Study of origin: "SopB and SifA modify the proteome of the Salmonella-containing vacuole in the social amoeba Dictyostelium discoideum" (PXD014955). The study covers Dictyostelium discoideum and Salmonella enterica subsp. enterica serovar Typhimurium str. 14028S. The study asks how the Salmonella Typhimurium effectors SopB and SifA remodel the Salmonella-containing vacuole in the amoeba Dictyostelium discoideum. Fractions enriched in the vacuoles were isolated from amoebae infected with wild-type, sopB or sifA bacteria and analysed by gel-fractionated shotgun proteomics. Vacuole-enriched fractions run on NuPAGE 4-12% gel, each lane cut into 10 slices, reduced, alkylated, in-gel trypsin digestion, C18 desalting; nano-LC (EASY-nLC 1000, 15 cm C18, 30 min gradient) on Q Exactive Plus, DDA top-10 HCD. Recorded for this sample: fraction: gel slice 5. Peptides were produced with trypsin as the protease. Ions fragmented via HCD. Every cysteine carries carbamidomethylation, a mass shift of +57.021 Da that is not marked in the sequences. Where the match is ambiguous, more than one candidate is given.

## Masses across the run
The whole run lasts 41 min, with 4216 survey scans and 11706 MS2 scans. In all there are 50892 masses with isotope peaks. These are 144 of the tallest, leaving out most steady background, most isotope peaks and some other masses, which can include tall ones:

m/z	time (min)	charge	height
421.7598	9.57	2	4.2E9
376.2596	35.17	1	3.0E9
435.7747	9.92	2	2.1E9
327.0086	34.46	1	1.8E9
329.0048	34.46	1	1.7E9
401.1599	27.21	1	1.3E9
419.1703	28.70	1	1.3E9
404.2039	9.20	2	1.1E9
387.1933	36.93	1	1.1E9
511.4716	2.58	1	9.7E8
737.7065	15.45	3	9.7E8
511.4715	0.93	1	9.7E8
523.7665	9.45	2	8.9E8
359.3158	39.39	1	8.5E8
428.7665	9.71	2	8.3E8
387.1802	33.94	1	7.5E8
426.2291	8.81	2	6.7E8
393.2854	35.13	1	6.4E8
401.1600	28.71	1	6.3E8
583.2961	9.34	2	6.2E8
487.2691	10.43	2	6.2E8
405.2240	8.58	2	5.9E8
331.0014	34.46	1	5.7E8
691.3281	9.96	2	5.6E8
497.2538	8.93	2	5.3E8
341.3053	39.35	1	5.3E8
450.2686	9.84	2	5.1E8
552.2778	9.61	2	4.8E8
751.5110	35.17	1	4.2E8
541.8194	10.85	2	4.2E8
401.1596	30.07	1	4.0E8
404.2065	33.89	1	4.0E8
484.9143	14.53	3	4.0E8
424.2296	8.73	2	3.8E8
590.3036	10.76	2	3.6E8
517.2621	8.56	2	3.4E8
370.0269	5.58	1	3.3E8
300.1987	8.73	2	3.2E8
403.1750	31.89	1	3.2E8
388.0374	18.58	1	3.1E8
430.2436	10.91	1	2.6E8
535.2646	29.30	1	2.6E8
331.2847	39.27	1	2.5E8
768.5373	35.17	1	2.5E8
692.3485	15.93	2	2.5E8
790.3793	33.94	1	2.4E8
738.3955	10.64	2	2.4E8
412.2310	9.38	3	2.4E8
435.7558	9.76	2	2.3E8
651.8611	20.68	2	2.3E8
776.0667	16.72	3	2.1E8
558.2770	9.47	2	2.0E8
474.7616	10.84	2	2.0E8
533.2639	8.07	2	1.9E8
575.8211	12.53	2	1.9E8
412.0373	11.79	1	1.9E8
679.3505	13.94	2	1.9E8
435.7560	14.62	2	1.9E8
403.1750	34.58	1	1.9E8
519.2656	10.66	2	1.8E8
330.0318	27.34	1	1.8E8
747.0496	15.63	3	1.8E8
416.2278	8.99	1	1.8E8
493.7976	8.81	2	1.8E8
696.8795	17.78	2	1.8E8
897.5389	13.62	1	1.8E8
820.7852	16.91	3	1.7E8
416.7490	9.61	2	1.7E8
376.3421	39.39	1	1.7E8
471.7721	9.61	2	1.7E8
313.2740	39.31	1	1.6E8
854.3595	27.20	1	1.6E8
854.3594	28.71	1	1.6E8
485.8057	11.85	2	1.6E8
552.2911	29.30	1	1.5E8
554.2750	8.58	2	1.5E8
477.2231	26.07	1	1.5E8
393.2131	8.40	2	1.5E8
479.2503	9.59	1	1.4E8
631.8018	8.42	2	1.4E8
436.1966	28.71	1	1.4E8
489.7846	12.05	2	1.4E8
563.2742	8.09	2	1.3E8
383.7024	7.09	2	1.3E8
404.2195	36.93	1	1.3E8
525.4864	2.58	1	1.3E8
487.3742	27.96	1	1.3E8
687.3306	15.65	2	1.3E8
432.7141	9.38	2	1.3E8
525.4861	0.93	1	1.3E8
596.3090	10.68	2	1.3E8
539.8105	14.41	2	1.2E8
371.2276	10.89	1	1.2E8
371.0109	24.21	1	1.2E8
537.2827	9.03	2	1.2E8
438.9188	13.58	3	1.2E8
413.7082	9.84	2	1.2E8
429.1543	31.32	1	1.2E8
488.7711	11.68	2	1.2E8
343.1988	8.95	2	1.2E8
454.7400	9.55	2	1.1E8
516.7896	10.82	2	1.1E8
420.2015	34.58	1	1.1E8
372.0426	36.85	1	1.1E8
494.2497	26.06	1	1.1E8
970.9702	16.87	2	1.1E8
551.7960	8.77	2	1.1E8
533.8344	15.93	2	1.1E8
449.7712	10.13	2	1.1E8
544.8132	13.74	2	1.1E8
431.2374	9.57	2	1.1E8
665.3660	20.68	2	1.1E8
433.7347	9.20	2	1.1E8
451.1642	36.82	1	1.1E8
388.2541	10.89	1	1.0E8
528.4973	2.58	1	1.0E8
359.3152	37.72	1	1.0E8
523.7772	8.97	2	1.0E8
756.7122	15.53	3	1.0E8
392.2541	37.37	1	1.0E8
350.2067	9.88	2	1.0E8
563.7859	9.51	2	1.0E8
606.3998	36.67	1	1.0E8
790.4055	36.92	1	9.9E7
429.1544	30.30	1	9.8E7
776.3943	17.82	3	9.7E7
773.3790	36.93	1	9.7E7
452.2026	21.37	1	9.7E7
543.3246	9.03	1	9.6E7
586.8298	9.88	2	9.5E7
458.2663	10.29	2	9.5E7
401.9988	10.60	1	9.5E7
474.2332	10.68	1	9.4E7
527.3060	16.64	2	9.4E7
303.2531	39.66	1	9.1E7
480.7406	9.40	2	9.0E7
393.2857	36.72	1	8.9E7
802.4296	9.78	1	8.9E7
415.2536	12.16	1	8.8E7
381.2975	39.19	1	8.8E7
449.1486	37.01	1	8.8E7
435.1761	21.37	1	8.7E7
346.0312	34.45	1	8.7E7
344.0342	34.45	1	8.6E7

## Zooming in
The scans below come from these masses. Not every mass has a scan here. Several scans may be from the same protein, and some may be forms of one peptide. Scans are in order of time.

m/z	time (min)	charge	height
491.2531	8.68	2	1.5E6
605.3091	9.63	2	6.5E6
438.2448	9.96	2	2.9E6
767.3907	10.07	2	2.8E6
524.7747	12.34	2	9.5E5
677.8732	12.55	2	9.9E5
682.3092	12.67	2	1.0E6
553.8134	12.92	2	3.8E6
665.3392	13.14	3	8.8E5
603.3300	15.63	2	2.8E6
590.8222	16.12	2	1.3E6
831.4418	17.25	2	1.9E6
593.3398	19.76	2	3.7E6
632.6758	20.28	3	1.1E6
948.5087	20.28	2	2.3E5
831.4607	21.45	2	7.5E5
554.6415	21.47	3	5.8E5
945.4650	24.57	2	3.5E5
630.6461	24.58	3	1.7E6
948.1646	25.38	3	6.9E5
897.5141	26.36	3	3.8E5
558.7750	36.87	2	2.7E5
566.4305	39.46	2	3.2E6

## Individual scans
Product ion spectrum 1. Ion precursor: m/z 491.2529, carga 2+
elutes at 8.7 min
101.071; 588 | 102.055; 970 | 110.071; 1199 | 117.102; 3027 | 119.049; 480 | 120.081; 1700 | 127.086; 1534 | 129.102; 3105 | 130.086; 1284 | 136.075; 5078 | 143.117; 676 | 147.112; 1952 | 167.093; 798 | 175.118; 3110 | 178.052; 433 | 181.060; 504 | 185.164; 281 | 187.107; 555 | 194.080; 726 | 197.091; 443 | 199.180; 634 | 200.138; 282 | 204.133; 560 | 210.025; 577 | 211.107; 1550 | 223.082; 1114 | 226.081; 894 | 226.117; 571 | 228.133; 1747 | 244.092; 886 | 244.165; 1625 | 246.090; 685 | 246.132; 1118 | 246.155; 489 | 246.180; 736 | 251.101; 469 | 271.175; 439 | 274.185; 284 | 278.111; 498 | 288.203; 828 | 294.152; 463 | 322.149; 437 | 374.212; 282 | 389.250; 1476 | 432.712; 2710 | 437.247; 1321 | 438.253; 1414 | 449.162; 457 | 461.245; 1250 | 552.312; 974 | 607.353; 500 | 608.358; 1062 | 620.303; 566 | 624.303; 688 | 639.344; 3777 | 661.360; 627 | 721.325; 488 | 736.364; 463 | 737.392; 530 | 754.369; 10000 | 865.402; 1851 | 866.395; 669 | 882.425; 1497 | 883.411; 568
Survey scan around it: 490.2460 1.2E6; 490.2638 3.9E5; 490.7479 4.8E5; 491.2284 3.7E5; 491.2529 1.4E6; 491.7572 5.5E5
Labelled peaks: 175.118 = y1, 288.203 = y2, 389.250 = y3, 552.312 = y4, 639.344 = y5, 754.369 = y6, 882.425 = y7, 228.133 = b2, 271.175 = y2-NH3, 736.364 = y6-H2O, 865.402 = y7-NH3, 432.712 = y7-H2O++, 211.107 = b2-NH3, 200.138 = a2, 244.092 = internal QD, 251.101 = internal SY, 101.071 = imm(Q), 136.075 = imm(Y)
Ranking:
1) VQDSYTLR [0.99]
From: Probable histidine ammonia-lyase (hal, Q54JI7)

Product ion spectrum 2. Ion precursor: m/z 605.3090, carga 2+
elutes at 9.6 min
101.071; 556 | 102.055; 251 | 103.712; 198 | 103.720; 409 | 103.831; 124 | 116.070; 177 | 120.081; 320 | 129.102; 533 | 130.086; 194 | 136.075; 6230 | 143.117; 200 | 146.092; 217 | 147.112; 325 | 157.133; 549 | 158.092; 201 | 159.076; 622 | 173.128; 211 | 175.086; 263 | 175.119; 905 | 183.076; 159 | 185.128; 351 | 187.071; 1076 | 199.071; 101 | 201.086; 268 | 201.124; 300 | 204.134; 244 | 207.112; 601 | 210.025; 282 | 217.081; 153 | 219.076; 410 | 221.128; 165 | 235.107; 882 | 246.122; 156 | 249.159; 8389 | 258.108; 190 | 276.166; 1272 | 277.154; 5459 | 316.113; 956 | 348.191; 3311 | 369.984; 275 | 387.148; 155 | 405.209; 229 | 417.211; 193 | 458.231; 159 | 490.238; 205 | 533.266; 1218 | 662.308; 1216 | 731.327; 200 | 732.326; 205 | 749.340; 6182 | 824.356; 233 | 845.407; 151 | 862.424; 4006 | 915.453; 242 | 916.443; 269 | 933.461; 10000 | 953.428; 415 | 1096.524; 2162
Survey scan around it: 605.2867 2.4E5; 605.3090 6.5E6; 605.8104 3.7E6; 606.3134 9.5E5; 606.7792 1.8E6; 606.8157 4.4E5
Labelled peaks: 175.119 = y1, 276.166 = y2, 405.209 = y3, 533.266 = y4, 662.308 = y5, 749.340 = y6, 862.424 = y7, 933.461 = y8, 1096.524 = y9, 277.154 = b2, 348.191 = b3, 158.092 = y1-NH3, 731.327 = y6-H2O, 915.453 = y8-H2O, 458.231 = y8-H2O++, 916.443 = b8-H2O, 249.159 = a2, 157.133 = internal AL-CO, 173.128 = internal LS-CO, 185.128 = internal AL, 199.071 = internal SE-H2O, 201.124 = internal LS, 207.112 = internal YA-CO, 217.081 = internal SE, 235.107 = internal YA, 258.108 = internal EQ, 387.148 = internal EQE, 101.071 = imm(Q), 102.055 = imm(E), 136.075 = imm(Y)
Ranking:
1) IYALSEQETR [0.99]
From: protein-histidine N-methyltransferase (cnrI, Q55D68)

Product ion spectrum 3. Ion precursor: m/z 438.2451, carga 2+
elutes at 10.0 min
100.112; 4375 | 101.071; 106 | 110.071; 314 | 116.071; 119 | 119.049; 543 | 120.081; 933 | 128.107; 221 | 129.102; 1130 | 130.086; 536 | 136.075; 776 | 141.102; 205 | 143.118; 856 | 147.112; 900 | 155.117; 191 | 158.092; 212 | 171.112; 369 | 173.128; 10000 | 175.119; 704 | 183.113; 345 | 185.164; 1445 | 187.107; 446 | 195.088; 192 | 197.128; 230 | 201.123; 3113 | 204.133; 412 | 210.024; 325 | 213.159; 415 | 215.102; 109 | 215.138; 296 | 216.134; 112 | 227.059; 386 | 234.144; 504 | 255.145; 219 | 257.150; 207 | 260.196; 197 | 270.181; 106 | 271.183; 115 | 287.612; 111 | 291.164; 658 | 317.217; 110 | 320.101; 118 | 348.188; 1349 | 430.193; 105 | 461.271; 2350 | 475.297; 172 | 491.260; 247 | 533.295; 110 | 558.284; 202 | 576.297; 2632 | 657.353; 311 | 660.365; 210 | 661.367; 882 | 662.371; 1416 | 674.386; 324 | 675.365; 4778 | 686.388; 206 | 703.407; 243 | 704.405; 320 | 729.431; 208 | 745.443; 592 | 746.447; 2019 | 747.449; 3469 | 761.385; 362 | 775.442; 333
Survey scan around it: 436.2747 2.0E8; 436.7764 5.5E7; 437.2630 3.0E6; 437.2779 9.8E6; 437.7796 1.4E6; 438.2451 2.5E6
Labelled peaks: 147.112 = y1, 260.196 = y2, 461.271 = y4, 576.297 = y5, 675.365 = y6, 201.123 = b2, 129.102 = y1-H2O, 130.086 = y1-NH3, 558.284 = y5-H2O, 657.353 = y6-H2O, 183.113 = b2-H2O, 173.128 = a2, 185.164 = internal IV-CO, 187.107 = internal VD-CO, 213.159 = internal IV, 215.102 = internal VD, 430.193 = internal DSNL
Ranking:
1) SIVDSNLK [0.98]
From: Uncharacterized protein (DDB_G0268918, Q55F47)

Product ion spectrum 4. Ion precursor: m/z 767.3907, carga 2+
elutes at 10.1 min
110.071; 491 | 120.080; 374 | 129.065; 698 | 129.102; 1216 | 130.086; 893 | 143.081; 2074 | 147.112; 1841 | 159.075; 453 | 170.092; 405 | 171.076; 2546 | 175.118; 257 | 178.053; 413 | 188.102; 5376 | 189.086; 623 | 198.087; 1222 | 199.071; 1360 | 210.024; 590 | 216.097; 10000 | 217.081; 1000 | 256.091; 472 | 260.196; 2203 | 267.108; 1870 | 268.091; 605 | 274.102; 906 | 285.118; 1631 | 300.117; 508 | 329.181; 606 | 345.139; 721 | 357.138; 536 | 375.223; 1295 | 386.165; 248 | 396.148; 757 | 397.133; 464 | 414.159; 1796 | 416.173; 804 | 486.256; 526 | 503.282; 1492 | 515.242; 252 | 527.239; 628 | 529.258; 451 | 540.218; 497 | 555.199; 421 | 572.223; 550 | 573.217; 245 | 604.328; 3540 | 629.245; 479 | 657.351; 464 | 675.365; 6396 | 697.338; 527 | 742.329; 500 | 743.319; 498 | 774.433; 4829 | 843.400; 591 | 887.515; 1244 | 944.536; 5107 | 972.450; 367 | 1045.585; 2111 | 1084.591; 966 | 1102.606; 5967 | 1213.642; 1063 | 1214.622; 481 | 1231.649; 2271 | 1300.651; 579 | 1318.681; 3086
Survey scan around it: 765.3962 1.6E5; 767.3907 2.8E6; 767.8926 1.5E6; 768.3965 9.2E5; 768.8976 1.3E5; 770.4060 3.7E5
Labelled peaks: 147.112 = y1, 260.196 = y2, 375.223 = y3, 503.282 = y4, 604.328 = y5, 675.365 = y6, 774.433 = y7, 887.515 = y8, 944.536 = y9, 1045.585 = y10, 1102.606 = y11, 1231.649 = y12, 1318.681 = y13, 216.097 = b2, 129.102 = y1-H2O, 130.086 = y1-NH3, 486.256 = y4-NH3, 657.351 = y6-H2O, 1084.591 = y11-H2O, 1213.642 = y12-H2O, 1214.622 = y12-NH3, 198.087 = b2-H2O, 199.071 = b2-NH3, 285.118 = b3-H2O, 414.159 = b4-H2O, 572.223 = b6-H2O, 573.217 = b6-NH3, 629.245 = b7-H2O, 742.329 = b8-H2O, 743.319 = b8-NH3, 188.102 = a2, 159.075 = internal GT, 171.076 = internal TS-H2O, 189.086 = internal TS, 217.081 = internal SE, 256.091 = internal SEG-H2O, 274.102 = internal SEG, 329.181 = internal GTGL, 345.139 = internal TQD, 416.173 = internal ATQD
Ranking:
1) NTSEGTGLVATQDIK [0.99]
From: protein-histidine N-methyltransferase (cnrI, Q55D68)

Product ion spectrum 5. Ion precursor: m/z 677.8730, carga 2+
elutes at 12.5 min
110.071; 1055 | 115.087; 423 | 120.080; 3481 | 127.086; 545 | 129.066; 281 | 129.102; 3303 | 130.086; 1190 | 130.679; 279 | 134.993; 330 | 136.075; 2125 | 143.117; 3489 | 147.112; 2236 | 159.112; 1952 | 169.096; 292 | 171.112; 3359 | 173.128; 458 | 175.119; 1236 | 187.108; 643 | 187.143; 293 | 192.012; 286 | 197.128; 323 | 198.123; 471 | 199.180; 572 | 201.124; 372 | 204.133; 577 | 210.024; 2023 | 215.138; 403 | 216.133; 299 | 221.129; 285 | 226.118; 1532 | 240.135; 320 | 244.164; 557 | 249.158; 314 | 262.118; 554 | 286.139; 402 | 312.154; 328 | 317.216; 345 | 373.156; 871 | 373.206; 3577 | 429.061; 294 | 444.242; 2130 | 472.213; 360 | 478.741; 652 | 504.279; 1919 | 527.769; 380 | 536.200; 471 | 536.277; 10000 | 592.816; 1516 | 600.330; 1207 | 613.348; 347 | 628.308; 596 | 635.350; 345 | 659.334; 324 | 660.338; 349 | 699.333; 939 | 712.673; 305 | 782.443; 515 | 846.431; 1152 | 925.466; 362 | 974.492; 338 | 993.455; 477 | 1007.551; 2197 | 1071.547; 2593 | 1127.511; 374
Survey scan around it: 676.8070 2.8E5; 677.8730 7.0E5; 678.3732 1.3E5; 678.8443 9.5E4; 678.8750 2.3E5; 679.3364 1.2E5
Labelled peaks: 147.112 = y1, 373.206 = y3, 444.242 = y4, 600.330 = y6, 846.431 = y8, 974.492 = y9, 1071.547 = y10, 536.277 = y10++, 592.816 = y11++, 171.112 = b2, 129.102 = y1-H2O, 130.086 = y1-NH3, 478.741 = y9-H2O++, 1007.551 = y10-CH4SO, 504.279 = y10-CH4SO++, 527.769 = y10-NH3++, 143.117 = a2, 169.096 = internal AP, 198.123 = internal PQ-CO, 226.118 = internal PQ, 628.308 = internal PQM(ox)VGV
Ranking:
1) GILPQM(ox)VGVAPEK [0.99]
From: Calcium-binding mitochondrial carrier protein (mcfO, Q54RB9)

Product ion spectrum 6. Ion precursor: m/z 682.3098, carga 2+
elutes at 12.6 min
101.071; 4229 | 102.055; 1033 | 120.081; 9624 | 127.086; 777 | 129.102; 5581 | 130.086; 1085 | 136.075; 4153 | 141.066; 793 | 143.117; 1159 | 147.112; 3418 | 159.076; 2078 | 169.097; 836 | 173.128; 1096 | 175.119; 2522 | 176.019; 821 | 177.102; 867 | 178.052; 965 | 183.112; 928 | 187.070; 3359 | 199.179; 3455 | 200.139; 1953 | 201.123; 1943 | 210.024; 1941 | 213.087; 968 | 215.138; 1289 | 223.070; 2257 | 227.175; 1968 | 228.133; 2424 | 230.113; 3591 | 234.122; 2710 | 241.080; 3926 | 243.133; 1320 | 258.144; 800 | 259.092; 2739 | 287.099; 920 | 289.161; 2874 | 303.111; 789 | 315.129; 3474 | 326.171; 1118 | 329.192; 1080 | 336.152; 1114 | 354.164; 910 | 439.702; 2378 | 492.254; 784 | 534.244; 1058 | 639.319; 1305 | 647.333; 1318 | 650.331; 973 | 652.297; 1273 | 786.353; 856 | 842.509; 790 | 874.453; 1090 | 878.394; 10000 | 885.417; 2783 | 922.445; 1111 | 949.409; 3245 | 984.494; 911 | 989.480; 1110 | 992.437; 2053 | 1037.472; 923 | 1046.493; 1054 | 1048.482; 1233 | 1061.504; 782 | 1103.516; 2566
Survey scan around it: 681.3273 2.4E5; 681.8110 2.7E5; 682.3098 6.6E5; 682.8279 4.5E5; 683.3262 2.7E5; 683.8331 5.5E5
Labelled peaks: 175.119 = y1, 329.192 = y3, 492.254 = y4, 639.319 = y5, 786.353 = y6, 949.409 = y7, 1048.482 = y8, 187.070 = b2, 315.129 = b3, 885.417 = y7-CH4SO, 984.494 = y8-CH4SO, 159.076 = a2, 101.071 = imm(Q), 102.055 = imm(E), 120.081 = imm(F), 136.075 = imm(Y)
Ranking:
1) GEQVYM(ox)FYGPR as its M+1 isotope [0.99]
From: protein-histidine N-methyltransferase (cnrI, Q55D68)

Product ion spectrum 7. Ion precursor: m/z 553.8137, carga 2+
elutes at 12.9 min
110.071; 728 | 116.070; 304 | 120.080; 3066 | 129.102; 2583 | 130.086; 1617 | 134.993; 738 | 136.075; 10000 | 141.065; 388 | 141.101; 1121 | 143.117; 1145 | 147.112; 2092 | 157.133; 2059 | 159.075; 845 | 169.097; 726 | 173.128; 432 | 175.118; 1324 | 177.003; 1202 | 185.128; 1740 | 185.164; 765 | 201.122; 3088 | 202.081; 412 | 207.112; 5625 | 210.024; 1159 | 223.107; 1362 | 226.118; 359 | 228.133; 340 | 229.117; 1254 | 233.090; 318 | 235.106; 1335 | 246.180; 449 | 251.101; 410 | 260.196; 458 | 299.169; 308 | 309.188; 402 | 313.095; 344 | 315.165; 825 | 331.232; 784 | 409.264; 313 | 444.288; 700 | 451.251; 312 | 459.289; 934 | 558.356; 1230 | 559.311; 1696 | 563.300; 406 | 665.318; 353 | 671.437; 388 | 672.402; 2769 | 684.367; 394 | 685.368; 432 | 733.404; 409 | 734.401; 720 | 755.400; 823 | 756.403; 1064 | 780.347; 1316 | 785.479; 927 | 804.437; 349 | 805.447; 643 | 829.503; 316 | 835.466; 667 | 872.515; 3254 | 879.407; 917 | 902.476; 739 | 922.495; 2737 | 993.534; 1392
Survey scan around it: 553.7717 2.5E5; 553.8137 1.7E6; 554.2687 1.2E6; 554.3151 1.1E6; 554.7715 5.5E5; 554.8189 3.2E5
Labelled peaks: 147.112 = y1, 260.196 = y2, 331.232 = y3, 459.289 = y4, 558.356 = y5, 671.437 = y6, 785.479 = y7, 872.515 = y8, 235.106 = b2, 129.102 = y1-H2O, 130.086 = y1-NH3, 207.112 = a2, 299.169 = internal VQA, 315.165 = internal SNL, 136.075 = imm(Y)
Ranking:
1) AYSNLVQALK [0.99]
From: protein-histidine N-methyltransferase (cnrI, Q55D68)

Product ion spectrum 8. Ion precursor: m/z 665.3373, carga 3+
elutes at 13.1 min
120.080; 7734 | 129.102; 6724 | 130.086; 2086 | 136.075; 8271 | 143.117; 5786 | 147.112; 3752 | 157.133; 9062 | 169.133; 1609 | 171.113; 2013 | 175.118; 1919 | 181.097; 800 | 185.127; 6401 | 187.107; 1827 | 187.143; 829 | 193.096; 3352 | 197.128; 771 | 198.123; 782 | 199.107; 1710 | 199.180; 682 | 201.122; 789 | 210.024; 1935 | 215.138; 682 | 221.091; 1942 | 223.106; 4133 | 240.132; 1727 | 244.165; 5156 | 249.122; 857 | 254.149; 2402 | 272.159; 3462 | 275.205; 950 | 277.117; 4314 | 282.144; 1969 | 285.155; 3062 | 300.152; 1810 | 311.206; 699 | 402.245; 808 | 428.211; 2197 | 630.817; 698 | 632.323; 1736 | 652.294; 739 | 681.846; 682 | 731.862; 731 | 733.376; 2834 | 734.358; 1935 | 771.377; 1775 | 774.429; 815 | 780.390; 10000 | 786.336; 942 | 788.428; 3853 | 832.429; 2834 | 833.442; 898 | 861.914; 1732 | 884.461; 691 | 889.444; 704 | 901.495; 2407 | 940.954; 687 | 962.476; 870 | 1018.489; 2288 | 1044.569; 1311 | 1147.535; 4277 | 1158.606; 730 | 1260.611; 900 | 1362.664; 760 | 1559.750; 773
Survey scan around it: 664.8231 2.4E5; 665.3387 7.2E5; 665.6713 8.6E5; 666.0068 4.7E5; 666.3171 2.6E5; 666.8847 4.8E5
Labelled peaks: 147.112 = y1, 275.205 = y2, 774.429 = y6, 889.444 = y7, 1018.489 = y8, 1147.535 = y9, 1260.611 = y10, 630.817 = y10++, 731.862 = y12++, 1559.750 = y13, 780.390 = y13++, 861.914 = y14++, 940.954 = y16++, 185.127 = b2, 272.159 = b3, 734.358 = b7, 129.102 = y1-H2O, 130.086 = y1-NH3, 771.377 = y13-H2O++, 254.149 = b3-H2O, 157.133 = a2, 244.165 = a3, 171.113 = internal PT-CO, 181.097 = internal PT-H2O, 187.143 = internal TL-CO, 197.128 = internal TL-H2O, 199.107 = internal PT, 215.138 = internal TL, 282.144 = internal PTT-H2O, 300.152 = internal PTT, 136.075 = imm(Y)
Ranking:
1) LASYPTTLEEDEQELKK [0.99]
From: protein-histidine N-methyltransferase (cnrI, Q55D68)

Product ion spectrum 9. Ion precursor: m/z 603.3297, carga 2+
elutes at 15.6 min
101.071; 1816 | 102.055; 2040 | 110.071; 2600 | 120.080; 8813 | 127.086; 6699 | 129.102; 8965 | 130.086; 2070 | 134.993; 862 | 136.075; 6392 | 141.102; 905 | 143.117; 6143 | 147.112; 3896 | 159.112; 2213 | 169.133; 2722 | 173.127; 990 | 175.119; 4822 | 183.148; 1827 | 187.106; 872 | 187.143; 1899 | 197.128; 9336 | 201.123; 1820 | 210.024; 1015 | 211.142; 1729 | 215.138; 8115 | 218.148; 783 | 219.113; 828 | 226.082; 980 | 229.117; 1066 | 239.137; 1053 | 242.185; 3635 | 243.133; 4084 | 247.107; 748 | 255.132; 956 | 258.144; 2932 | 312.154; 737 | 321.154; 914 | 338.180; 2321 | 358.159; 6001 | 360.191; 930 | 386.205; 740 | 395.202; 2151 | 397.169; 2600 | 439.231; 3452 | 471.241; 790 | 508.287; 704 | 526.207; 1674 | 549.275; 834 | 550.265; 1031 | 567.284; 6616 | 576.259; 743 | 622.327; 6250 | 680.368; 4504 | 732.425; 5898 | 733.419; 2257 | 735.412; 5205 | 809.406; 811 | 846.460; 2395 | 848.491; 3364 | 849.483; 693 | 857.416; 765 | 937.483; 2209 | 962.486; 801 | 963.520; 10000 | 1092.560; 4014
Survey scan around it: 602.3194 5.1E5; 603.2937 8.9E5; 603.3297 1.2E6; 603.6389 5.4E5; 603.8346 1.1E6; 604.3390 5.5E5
Labelled peaks: 175.119 = y1, 338.180 = y2, 395.202 = y3, 508.287 = y4, 622.327 = y5, 735.412 = y6, 848.491 = y7, 963.520 = y8, 1092.560 = y9, 243.133 = b2, 358.159 = b3, 471.241 = b4, 321.154 = y2-NH3, 215.138 = a2, 102.055 = imm(E), 136.075 = imm(Y)
Ranking:
1) IEDLINIGYR [0.99]
From: Probable histidine ammonia-lyase (hal, Q54JI7)

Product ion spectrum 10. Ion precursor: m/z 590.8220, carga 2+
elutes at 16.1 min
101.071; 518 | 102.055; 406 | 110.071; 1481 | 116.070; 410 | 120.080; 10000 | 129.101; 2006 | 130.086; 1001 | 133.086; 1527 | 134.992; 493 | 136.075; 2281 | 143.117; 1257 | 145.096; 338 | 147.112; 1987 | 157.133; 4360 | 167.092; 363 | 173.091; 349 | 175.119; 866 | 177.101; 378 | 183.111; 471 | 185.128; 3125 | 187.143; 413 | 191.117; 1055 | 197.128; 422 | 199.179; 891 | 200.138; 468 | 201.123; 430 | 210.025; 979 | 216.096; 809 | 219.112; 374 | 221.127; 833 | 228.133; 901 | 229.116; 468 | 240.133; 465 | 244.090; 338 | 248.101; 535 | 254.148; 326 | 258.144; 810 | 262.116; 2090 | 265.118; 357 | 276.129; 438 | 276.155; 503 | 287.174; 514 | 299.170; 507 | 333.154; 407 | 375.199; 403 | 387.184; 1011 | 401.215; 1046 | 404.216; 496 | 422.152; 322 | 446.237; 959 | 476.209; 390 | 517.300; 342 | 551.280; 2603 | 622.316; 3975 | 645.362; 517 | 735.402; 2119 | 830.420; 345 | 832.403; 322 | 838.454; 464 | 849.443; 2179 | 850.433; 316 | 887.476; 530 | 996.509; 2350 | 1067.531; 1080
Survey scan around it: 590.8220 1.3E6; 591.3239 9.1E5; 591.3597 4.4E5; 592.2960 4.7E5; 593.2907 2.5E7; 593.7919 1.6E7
Labelled peaks: 147.112 = y1, 276.155 = y2, 404.216 = y3, 551.280 = y4, 622.316 = y5, 735.402 = y6, 849.443 = y7, 996.509 = y8, 185.128 = b2, 446.237 = b4, 129.101 = y1-H2O, 130.086 = y1-NH3, 258.144 = y2-H2O, 387.184 = y3-NH3, 887.476 = b8-H2O, 157.133 = a2, 191.117 = internal AF-CO, 200.138 = internal NL-CO, 219.112 = internal AF, 228.133 = internal NL, 262.116 = internal FN, 299.170 = internal NLA, 333.154 = internal AFN, 375.199 = internal FNL, 476.209 = internal AFQE, 101.071 = imm(Q), 102.055 = imm(E), 120.080 = imm(F)
Ranking:
1) LAFNLAFQEK [0.99]
From: SET domain-containing protein (DDB_G0267502, Q55GV0)

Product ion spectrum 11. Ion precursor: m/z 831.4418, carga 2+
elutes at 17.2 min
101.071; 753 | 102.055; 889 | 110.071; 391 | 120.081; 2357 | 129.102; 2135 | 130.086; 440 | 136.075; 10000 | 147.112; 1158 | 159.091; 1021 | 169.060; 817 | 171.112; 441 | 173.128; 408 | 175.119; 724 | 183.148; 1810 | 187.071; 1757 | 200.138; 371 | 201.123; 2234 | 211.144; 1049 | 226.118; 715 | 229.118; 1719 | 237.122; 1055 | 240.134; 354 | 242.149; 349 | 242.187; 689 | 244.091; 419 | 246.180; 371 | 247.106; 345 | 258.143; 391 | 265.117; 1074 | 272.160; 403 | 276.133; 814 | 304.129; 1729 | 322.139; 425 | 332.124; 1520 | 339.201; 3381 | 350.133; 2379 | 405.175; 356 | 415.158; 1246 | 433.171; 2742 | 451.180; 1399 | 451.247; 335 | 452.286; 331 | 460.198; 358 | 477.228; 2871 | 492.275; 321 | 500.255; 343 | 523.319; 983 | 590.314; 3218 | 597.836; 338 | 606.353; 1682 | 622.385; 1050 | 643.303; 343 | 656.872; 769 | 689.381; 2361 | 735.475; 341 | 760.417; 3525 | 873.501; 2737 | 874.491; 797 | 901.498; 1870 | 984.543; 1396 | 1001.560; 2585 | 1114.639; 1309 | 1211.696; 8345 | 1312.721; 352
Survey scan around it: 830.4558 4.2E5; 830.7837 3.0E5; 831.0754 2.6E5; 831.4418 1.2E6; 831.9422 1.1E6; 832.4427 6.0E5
Labelled peaks: 147.112 = y1, 477.228 = y4, 590.314 = y5, 689.381 = y6, 760.417 = y7, 873.501 = y8, 1001.560 = y9, 1114.639 = y10, 1211.696 = y11, 606.353 = y11++, 656.872 = y12++, 187.071 = b2, 350.133 = b3, 451.180 = b4, 129.102 = y1-H2O, 130.086 = y1-NH3, 258.143 = y2-H2O, 460.198 = y4-NH3, 984.543 = y9-NH3, 492.275 = y9-H2O++, 597.836 = y11-NH3++, 169.060 = b2-H2O, 332.124 = b3-H2O, 433.171 = b4-H2O, 643.303 = b6-H2O, 102.055 = a1, 322.139 = a3, 171.112 = internal AV, 173.128 = internal LS-CO, 183.148 = internal PL-CO, 201.123 = internal LS, 211.144 = internal PL, 237.122 = internal YT-CO, 242.149 = internal LQ, 244.091 = internal NE, 247.106 = internal YT-H2O, 265.117 = internal YT, 339.201 = internal PLQ, 452.286 = internal PLQL, 523.319 = internal PLQLA, 101.071 = imm(Q), 136.075 = imm(Y)
Ranking:
1) EGYTPLQLAVLSNEK [0.99]
From: Uncharacterized protein (DDB_G0284055, Q54Q82)

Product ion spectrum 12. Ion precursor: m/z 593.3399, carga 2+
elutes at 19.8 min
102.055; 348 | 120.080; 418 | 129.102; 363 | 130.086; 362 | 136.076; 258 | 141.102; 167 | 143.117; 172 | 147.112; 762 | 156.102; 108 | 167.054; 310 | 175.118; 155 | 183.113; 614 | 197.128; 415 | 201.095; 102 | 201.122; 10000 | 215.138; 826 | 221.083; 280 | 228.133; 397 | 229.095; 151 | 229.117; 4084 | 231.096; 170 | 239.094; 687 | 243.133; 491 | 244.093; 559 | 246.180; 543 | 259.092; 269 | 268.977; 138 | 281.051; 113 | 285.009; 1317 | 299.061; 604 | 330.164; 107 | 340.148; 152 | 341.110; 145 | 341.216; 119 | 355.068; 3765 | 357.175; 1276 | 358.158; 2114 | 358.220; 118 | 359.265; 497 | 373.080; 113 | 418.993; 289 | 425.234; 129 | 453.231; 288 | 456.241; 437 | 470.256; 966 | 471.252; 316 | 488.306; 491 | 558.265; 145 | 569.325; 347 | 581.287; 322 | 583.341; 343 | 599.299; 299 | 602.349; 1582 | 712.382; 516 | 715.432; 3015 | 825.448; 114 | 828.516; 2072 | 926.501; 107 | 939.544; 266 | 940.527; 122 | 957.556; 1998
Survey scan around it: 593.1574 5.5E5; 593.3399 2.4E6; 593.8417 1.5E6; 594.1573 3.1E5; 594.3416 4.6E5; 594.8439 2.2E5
Labelled peaks: 147.112 = y1, 246.180 = y2, 359.265 = y3, 488.306 = y4, 602.349 = y5, 715.432 = y6, 358.220 = y6++, 828.516 = y7, 957.556 = y8, 229.117 = b2, 358.158 = b3, 129.102 = y1-H2O, 130.086 = y1-NH3, 939.544 = y8-H2O, 940.527 = y8-NH3, 340.148 = b3-H2O, 453.231 = b4-H2O, 201.122 = a2, 330.164 = a3, 215.138 = internal LE-CO, 228.133 = internal IN, 243.133 = internal LE, 244.093 = internal NE, 341.216 = internal IIN, 357.175 = internal INE, 456.241 = internal NELV, 470.256 = internal EIIN, 102.055 = imm(E)
Ranking:
1) DLEIINELVK [0.99]
From: Uncharacterized protein (DDB_G0284055, Q54Q82)

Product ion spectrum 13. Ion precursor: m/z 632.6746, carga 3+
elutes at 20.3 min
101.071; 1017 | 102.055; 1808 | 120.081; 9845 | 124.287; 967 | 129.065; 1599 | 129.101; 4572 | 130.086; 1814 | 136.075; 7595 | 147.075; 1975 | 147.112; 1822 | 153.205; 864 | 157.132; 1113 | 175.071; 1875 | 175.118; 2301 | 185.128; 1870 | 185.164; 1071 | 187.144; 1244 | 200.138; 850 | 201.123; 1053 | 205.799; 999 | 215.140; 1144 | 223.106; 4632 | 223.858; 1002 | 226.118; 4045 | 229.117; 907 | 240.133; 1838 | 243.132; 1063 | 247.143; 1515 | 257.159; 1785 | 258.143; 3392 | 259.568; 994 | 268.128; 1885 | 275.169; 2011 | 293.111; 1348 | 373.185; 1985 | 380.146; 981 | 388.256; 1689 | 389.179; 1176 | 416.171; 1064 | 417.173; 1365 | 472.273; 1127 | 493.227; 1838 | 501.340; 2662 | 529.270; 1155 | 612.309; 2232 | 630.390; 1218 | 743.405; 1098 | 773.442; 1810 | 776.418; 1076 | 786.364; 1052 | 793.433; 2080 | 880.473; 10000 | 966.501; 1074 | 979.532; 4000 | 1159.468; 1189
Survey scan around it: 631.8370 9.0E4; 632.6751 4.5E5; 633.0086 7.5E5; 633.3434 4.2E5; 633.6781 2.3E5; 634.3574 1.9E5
Labelled peaks: 147.112 = y1, 275.169 = y2, 388.256 = y3, 501.340 = y4, 630.390 = y5, 793.433 = y6, 880.473 = y7, 979.532 = y8, 175.071 = b2, 129.101 = y1-H2O, 130.086 = y1-NH3, 257.159 = y2-H2O, 258.143 = y2-NH3, 776.418 = y6-NH3, 786.364 = b8-H2O, 147.075 = a2, 187.144 = internal TL-CO, 201.123 = internal VT, 215.140 = internal TL, 226.118 = internal PQ, 243.132 = internal EL, 293.111 = internal YE, 373.185 = internal PQF, 380.146 = internal SYE, 493.227 = internal SYEL, 529.270 = internal PQFGV, 101.071 = imm(Q), 102.055 = imm(E), 120.081 = imm(F), 136.075 = imm(Y)
Ranking:
1) SSPQFGVTLVSYELLQK [0.99]
From: Calcium-binding mitochondrial carrier protein (mcfO, Q54RB9)

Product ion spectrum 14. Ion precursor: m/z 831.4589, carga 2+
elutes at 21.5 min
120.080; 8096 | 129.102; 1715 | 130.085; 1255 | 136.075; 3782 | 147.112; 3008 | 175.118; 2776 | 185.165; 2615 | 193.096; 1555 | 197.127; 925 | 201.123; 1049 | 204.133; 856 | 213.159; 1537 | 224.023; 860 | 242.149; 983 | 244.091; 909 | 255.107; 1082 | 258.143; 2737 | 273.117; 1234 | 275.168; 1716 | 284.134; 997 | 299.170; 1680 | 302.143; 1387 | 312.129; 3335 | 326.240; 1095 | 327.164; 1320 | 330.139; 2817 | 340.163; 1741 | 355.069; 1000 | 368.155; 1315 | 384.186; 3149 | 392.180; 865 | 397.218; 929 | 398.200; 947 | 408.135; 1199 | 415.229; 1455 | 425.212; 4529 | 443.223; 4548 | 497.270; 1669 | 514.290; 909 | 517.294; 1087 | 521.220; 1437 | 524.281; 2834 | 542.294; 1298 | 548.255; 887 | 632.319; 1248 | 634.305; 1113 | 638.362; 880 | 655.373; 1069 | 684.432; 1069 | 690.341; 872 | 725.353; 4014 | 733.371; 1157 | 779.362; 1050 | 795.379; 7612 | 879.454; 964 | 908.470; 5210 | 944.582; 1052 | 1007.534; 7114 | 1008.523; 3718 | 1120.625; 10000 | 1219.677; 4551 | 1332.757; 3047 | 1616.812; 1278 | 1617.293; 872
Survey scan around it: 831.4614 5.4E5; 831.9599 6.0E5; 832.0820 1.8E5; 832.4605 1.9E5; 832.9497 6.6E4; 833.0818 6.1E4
Labelled peaks: 147.112 = y1, 275.168 = y2, 517.294 = y4, 632.319 = y5, 795.379 = y6, 908.470 = y7, 1007.534 = y8, 1120.625 = y9, 1219.677 = y10, 1332.757 = y11, 330.139 = b5, 443.223 = b6, 542.294 = b7, 655.373 = b8, 129.102 = y1-H2O, 130.085 = y1-NH3, 258.143 = y2-NH3, 312.129 = b5-H2O, 425.212 = b6-H2O, 524.281 = b7-H2O, 302.143 = a5, 415.229 = a6, 185.165 = internal LV-CO, 213.159 = internal LV, 242.149 = internal IQ, 273.117 = internal SGGA, 299.170 = internal GGAL, 326.240 = internal LVL, 392.180 = internal IYD, 408.135 = internal YDE, 521.220 = internal IYDE, 136.075 = imm(Y)
Ranking:
1) GSGGALVLVIYDEIQK [0.98]
From: Mitochondrial substrate carrier family protein ancA (ancA, O97470)

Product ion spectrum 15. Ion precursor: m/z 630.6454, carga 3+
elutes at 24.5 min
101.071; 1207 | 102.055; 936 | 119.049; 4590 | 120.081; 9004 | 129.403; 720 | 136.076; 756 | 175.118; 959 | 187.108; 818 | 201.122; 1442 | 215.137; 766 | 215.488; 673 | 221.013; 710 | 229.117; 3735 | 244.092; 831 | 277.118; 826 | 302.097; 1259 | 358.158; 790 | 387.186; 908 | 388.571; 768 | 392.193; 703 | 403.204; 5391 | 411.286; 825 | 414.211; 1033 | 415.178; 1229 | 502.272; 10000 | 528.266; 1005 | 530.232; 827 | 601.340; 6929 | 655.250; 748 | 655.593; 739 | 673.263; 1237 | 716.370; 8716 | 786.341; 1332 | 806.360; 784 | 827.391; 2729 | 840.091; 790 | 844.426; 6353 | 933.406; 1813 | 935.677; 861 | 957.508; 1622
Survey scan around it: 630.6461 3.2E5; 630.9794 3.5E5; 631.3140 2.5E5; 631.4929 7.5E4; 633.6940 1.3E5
Labelled peaks: 175.118 = y1, 403.204 = y3, 502.272 = y4, 601.340 = y5, 716.370 = y6, 844.426 = y7, 957.508 = y8, 229.117 = b2, 415.178 = b4, 528.266 = b5, 786.341 = b7, 827.391 = y7-NH3, 201.122 = a2, 387.186 = a4, 244.092 = internal QD, 277.118 = internal EF, 302.097 = internal DAD, 358.158 = internal DIE, 101.071 = imm(Q), 102.055 = imm(E), 120.081 = imm(F)
Ranking:
1) IDADIEEFLQDVVNNR [0.99]
From: Uncharacterized protein (DDB_G0284055, Q54Q82)

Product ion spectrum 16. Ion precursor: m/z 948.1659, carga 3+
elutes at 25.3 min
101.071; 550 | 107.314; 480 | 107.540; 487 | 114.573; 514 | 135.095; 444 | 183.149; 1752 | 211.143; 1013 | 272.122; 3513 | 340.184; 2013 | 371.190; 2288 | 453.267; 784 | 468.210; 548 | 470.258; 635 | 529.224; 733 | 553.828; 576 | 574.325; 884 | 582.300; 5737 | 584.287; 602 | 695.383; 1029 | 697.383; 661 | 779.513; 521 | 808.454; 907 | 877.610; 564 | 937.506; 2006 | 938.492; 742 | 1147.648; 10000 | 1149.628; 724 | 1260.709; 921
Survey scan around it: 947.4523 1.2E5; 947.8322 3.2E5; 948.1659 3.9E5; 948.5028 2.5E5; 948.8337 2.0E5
Labelled peaks: 582.300 = y4, 695.383 = y5, 937.506 = y7, 1147.648 = y9, 574.325 = y9++, 272.122 = b3, 371.190 = b4, 470.258 = b5, 697.383 = b7, 183.149 = internal LP-CO, 211.143 = internal LP, 340.184 = internal ELP, 453.267 = internal ELPL, 529.224 = internal PTSNE, 101.071 = imm(Q)
Ranking:
1) DGVVVNLNQNPTSNELPLELIPFYR as its M+1 isotope [0.90]
From: protein-histidine N-methyltransferase (cnrI, Q55D68)

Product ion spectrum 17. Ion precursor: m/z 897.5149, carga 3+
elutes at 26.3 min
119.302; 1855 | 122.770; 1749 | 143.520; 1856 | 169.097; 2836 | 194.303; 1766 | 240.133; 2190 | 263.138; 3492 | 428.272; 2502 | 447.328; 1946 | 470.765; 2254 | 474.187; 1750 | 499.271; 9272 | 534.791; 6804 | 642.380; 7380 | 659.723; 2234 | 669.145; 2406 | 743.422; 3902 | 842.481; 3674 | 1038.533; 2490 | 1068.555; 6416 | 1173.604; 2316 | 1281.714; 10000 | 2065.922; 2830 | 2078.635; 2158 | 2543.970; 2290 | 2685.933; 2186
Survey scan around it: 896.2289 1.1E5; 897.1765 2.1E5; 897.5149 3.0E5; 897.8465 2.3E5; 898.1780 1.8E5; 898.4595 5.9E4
Labelled peaks: 642.380 = y6, 743.422 = y7, 1068.555 = b11
Ranking:
1) LGPM(ox)DLLLAGAVAGIPAASLVTPADVIK as its M+1 isotope [0.60]
2) another sequence or form [0.40]
From: Calcium-binding mitochondrial carrier protein (mcfO, Q54RB9), if the peptide is right

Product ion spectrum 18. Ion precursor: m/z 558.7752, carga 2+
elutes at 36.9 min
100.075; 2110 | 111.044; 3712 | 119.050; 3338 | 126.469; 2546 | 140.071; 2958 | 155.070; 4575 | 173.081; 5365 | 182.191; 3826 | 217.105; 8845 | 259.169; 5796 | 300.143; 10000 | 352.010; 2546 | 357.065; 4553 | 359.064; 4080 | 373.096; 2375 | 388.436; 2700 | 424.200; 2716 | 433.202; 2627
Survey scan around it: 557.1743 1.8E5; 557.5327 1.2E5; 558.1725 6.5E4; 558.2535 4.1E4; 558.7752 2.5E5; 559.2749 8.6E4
Labelled peaks: -
Ranking: no reliable match

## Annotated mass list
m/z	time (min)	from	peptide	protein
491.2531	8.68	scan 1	VQDSYTLR	hal
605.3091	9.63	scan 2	IYALSEQETR	cnrI
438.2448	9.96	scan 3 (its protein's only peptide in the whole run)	SIVDSNLK	Uncharacterized protein (Q55F47) (rests on one peptide)
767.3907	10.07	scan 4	NTSEGTGLVATQDIK	cnrI
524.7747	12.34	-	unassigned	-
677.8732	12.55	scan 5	GILPQM(ox)VGVAPEK	mcfO
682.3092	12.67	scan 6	GEQVYM(ox)FYGPR as its M+1 isotope	cnrI
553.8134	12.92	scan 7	AYSNLVQALK	cnrI
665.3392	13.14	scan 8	LASYPTTLEEDEQELKK	cnrI
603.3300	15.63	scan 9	IEDLINIGYR	hal
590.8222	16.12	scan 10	LAFNLAFQEK	SET domain-containing protein (Q55GV0)
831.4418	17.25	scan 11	EGYTPLQLAVLSNEK	Uncharacterized protein (Q54Q82)
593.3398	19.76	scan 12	DLEIINELVK	Uncharacterized protein (Q54Q82)
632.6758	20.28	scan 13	SSPQFGVTLVSYELLQK	mcfO
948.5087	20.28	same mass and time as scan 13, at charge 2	SSPQFGVTLVSYELLQK	mcfO
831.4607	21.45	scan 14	GSGGALVLVIYDEIQK	ancA
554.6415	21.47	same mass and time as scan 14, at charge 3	GSGGALVLVIYDEIQK	ancA
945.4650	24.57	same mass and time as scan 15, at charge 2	IDADIEEFLQDVVNNR	Uncharacterized protein (Q54Q82)
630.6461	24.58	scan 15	IDADIEEFLQDVVNNR	Uncharacterized protein (Q54Q82)
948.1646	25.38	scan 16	DGVVVNLNQNPTSNELPLELIPFYR as its M+1 isotope	cnrI
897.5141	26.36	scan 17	LGPM(ox)DLLLAGAVAGIPAASLVTPADVIK as its M+1 isotope (uncertain)	mcfO, if the peptide is right
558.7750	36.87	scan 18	unassigned	-
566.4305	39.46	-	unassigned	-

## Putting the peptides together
- Scans 1 and 9: 2 peptides of Probable histidine ammonia-lyase (hal, Q54JI7). These scans cover residues 17-26 and 304-311 of its 539 residues.
- Scans 2, 4, 6, 7, 8 and 16: 6 peptides of protein-histidine N-methyltransferase (cnrI, Q55D68). These scans cover residues 94-108, 300-310, 359-393, 430-439 and 442-458 of its 567 residues.
- Scans 5 and 13: 2 peptides of Calcium-binding mitochondrial carrier protein (mcfO, Q54RB9). These scans cover residues 501-513 and 695-711 of its 772 residues. Scan 17 may belong here too.
- Scans 11, 12 and 15: 3 peptides of Uncharacterized protein (DDB_G0284055, Q54Q82). These scans cover residues 28-43, 133-147 and 179-188 of its 444 residues.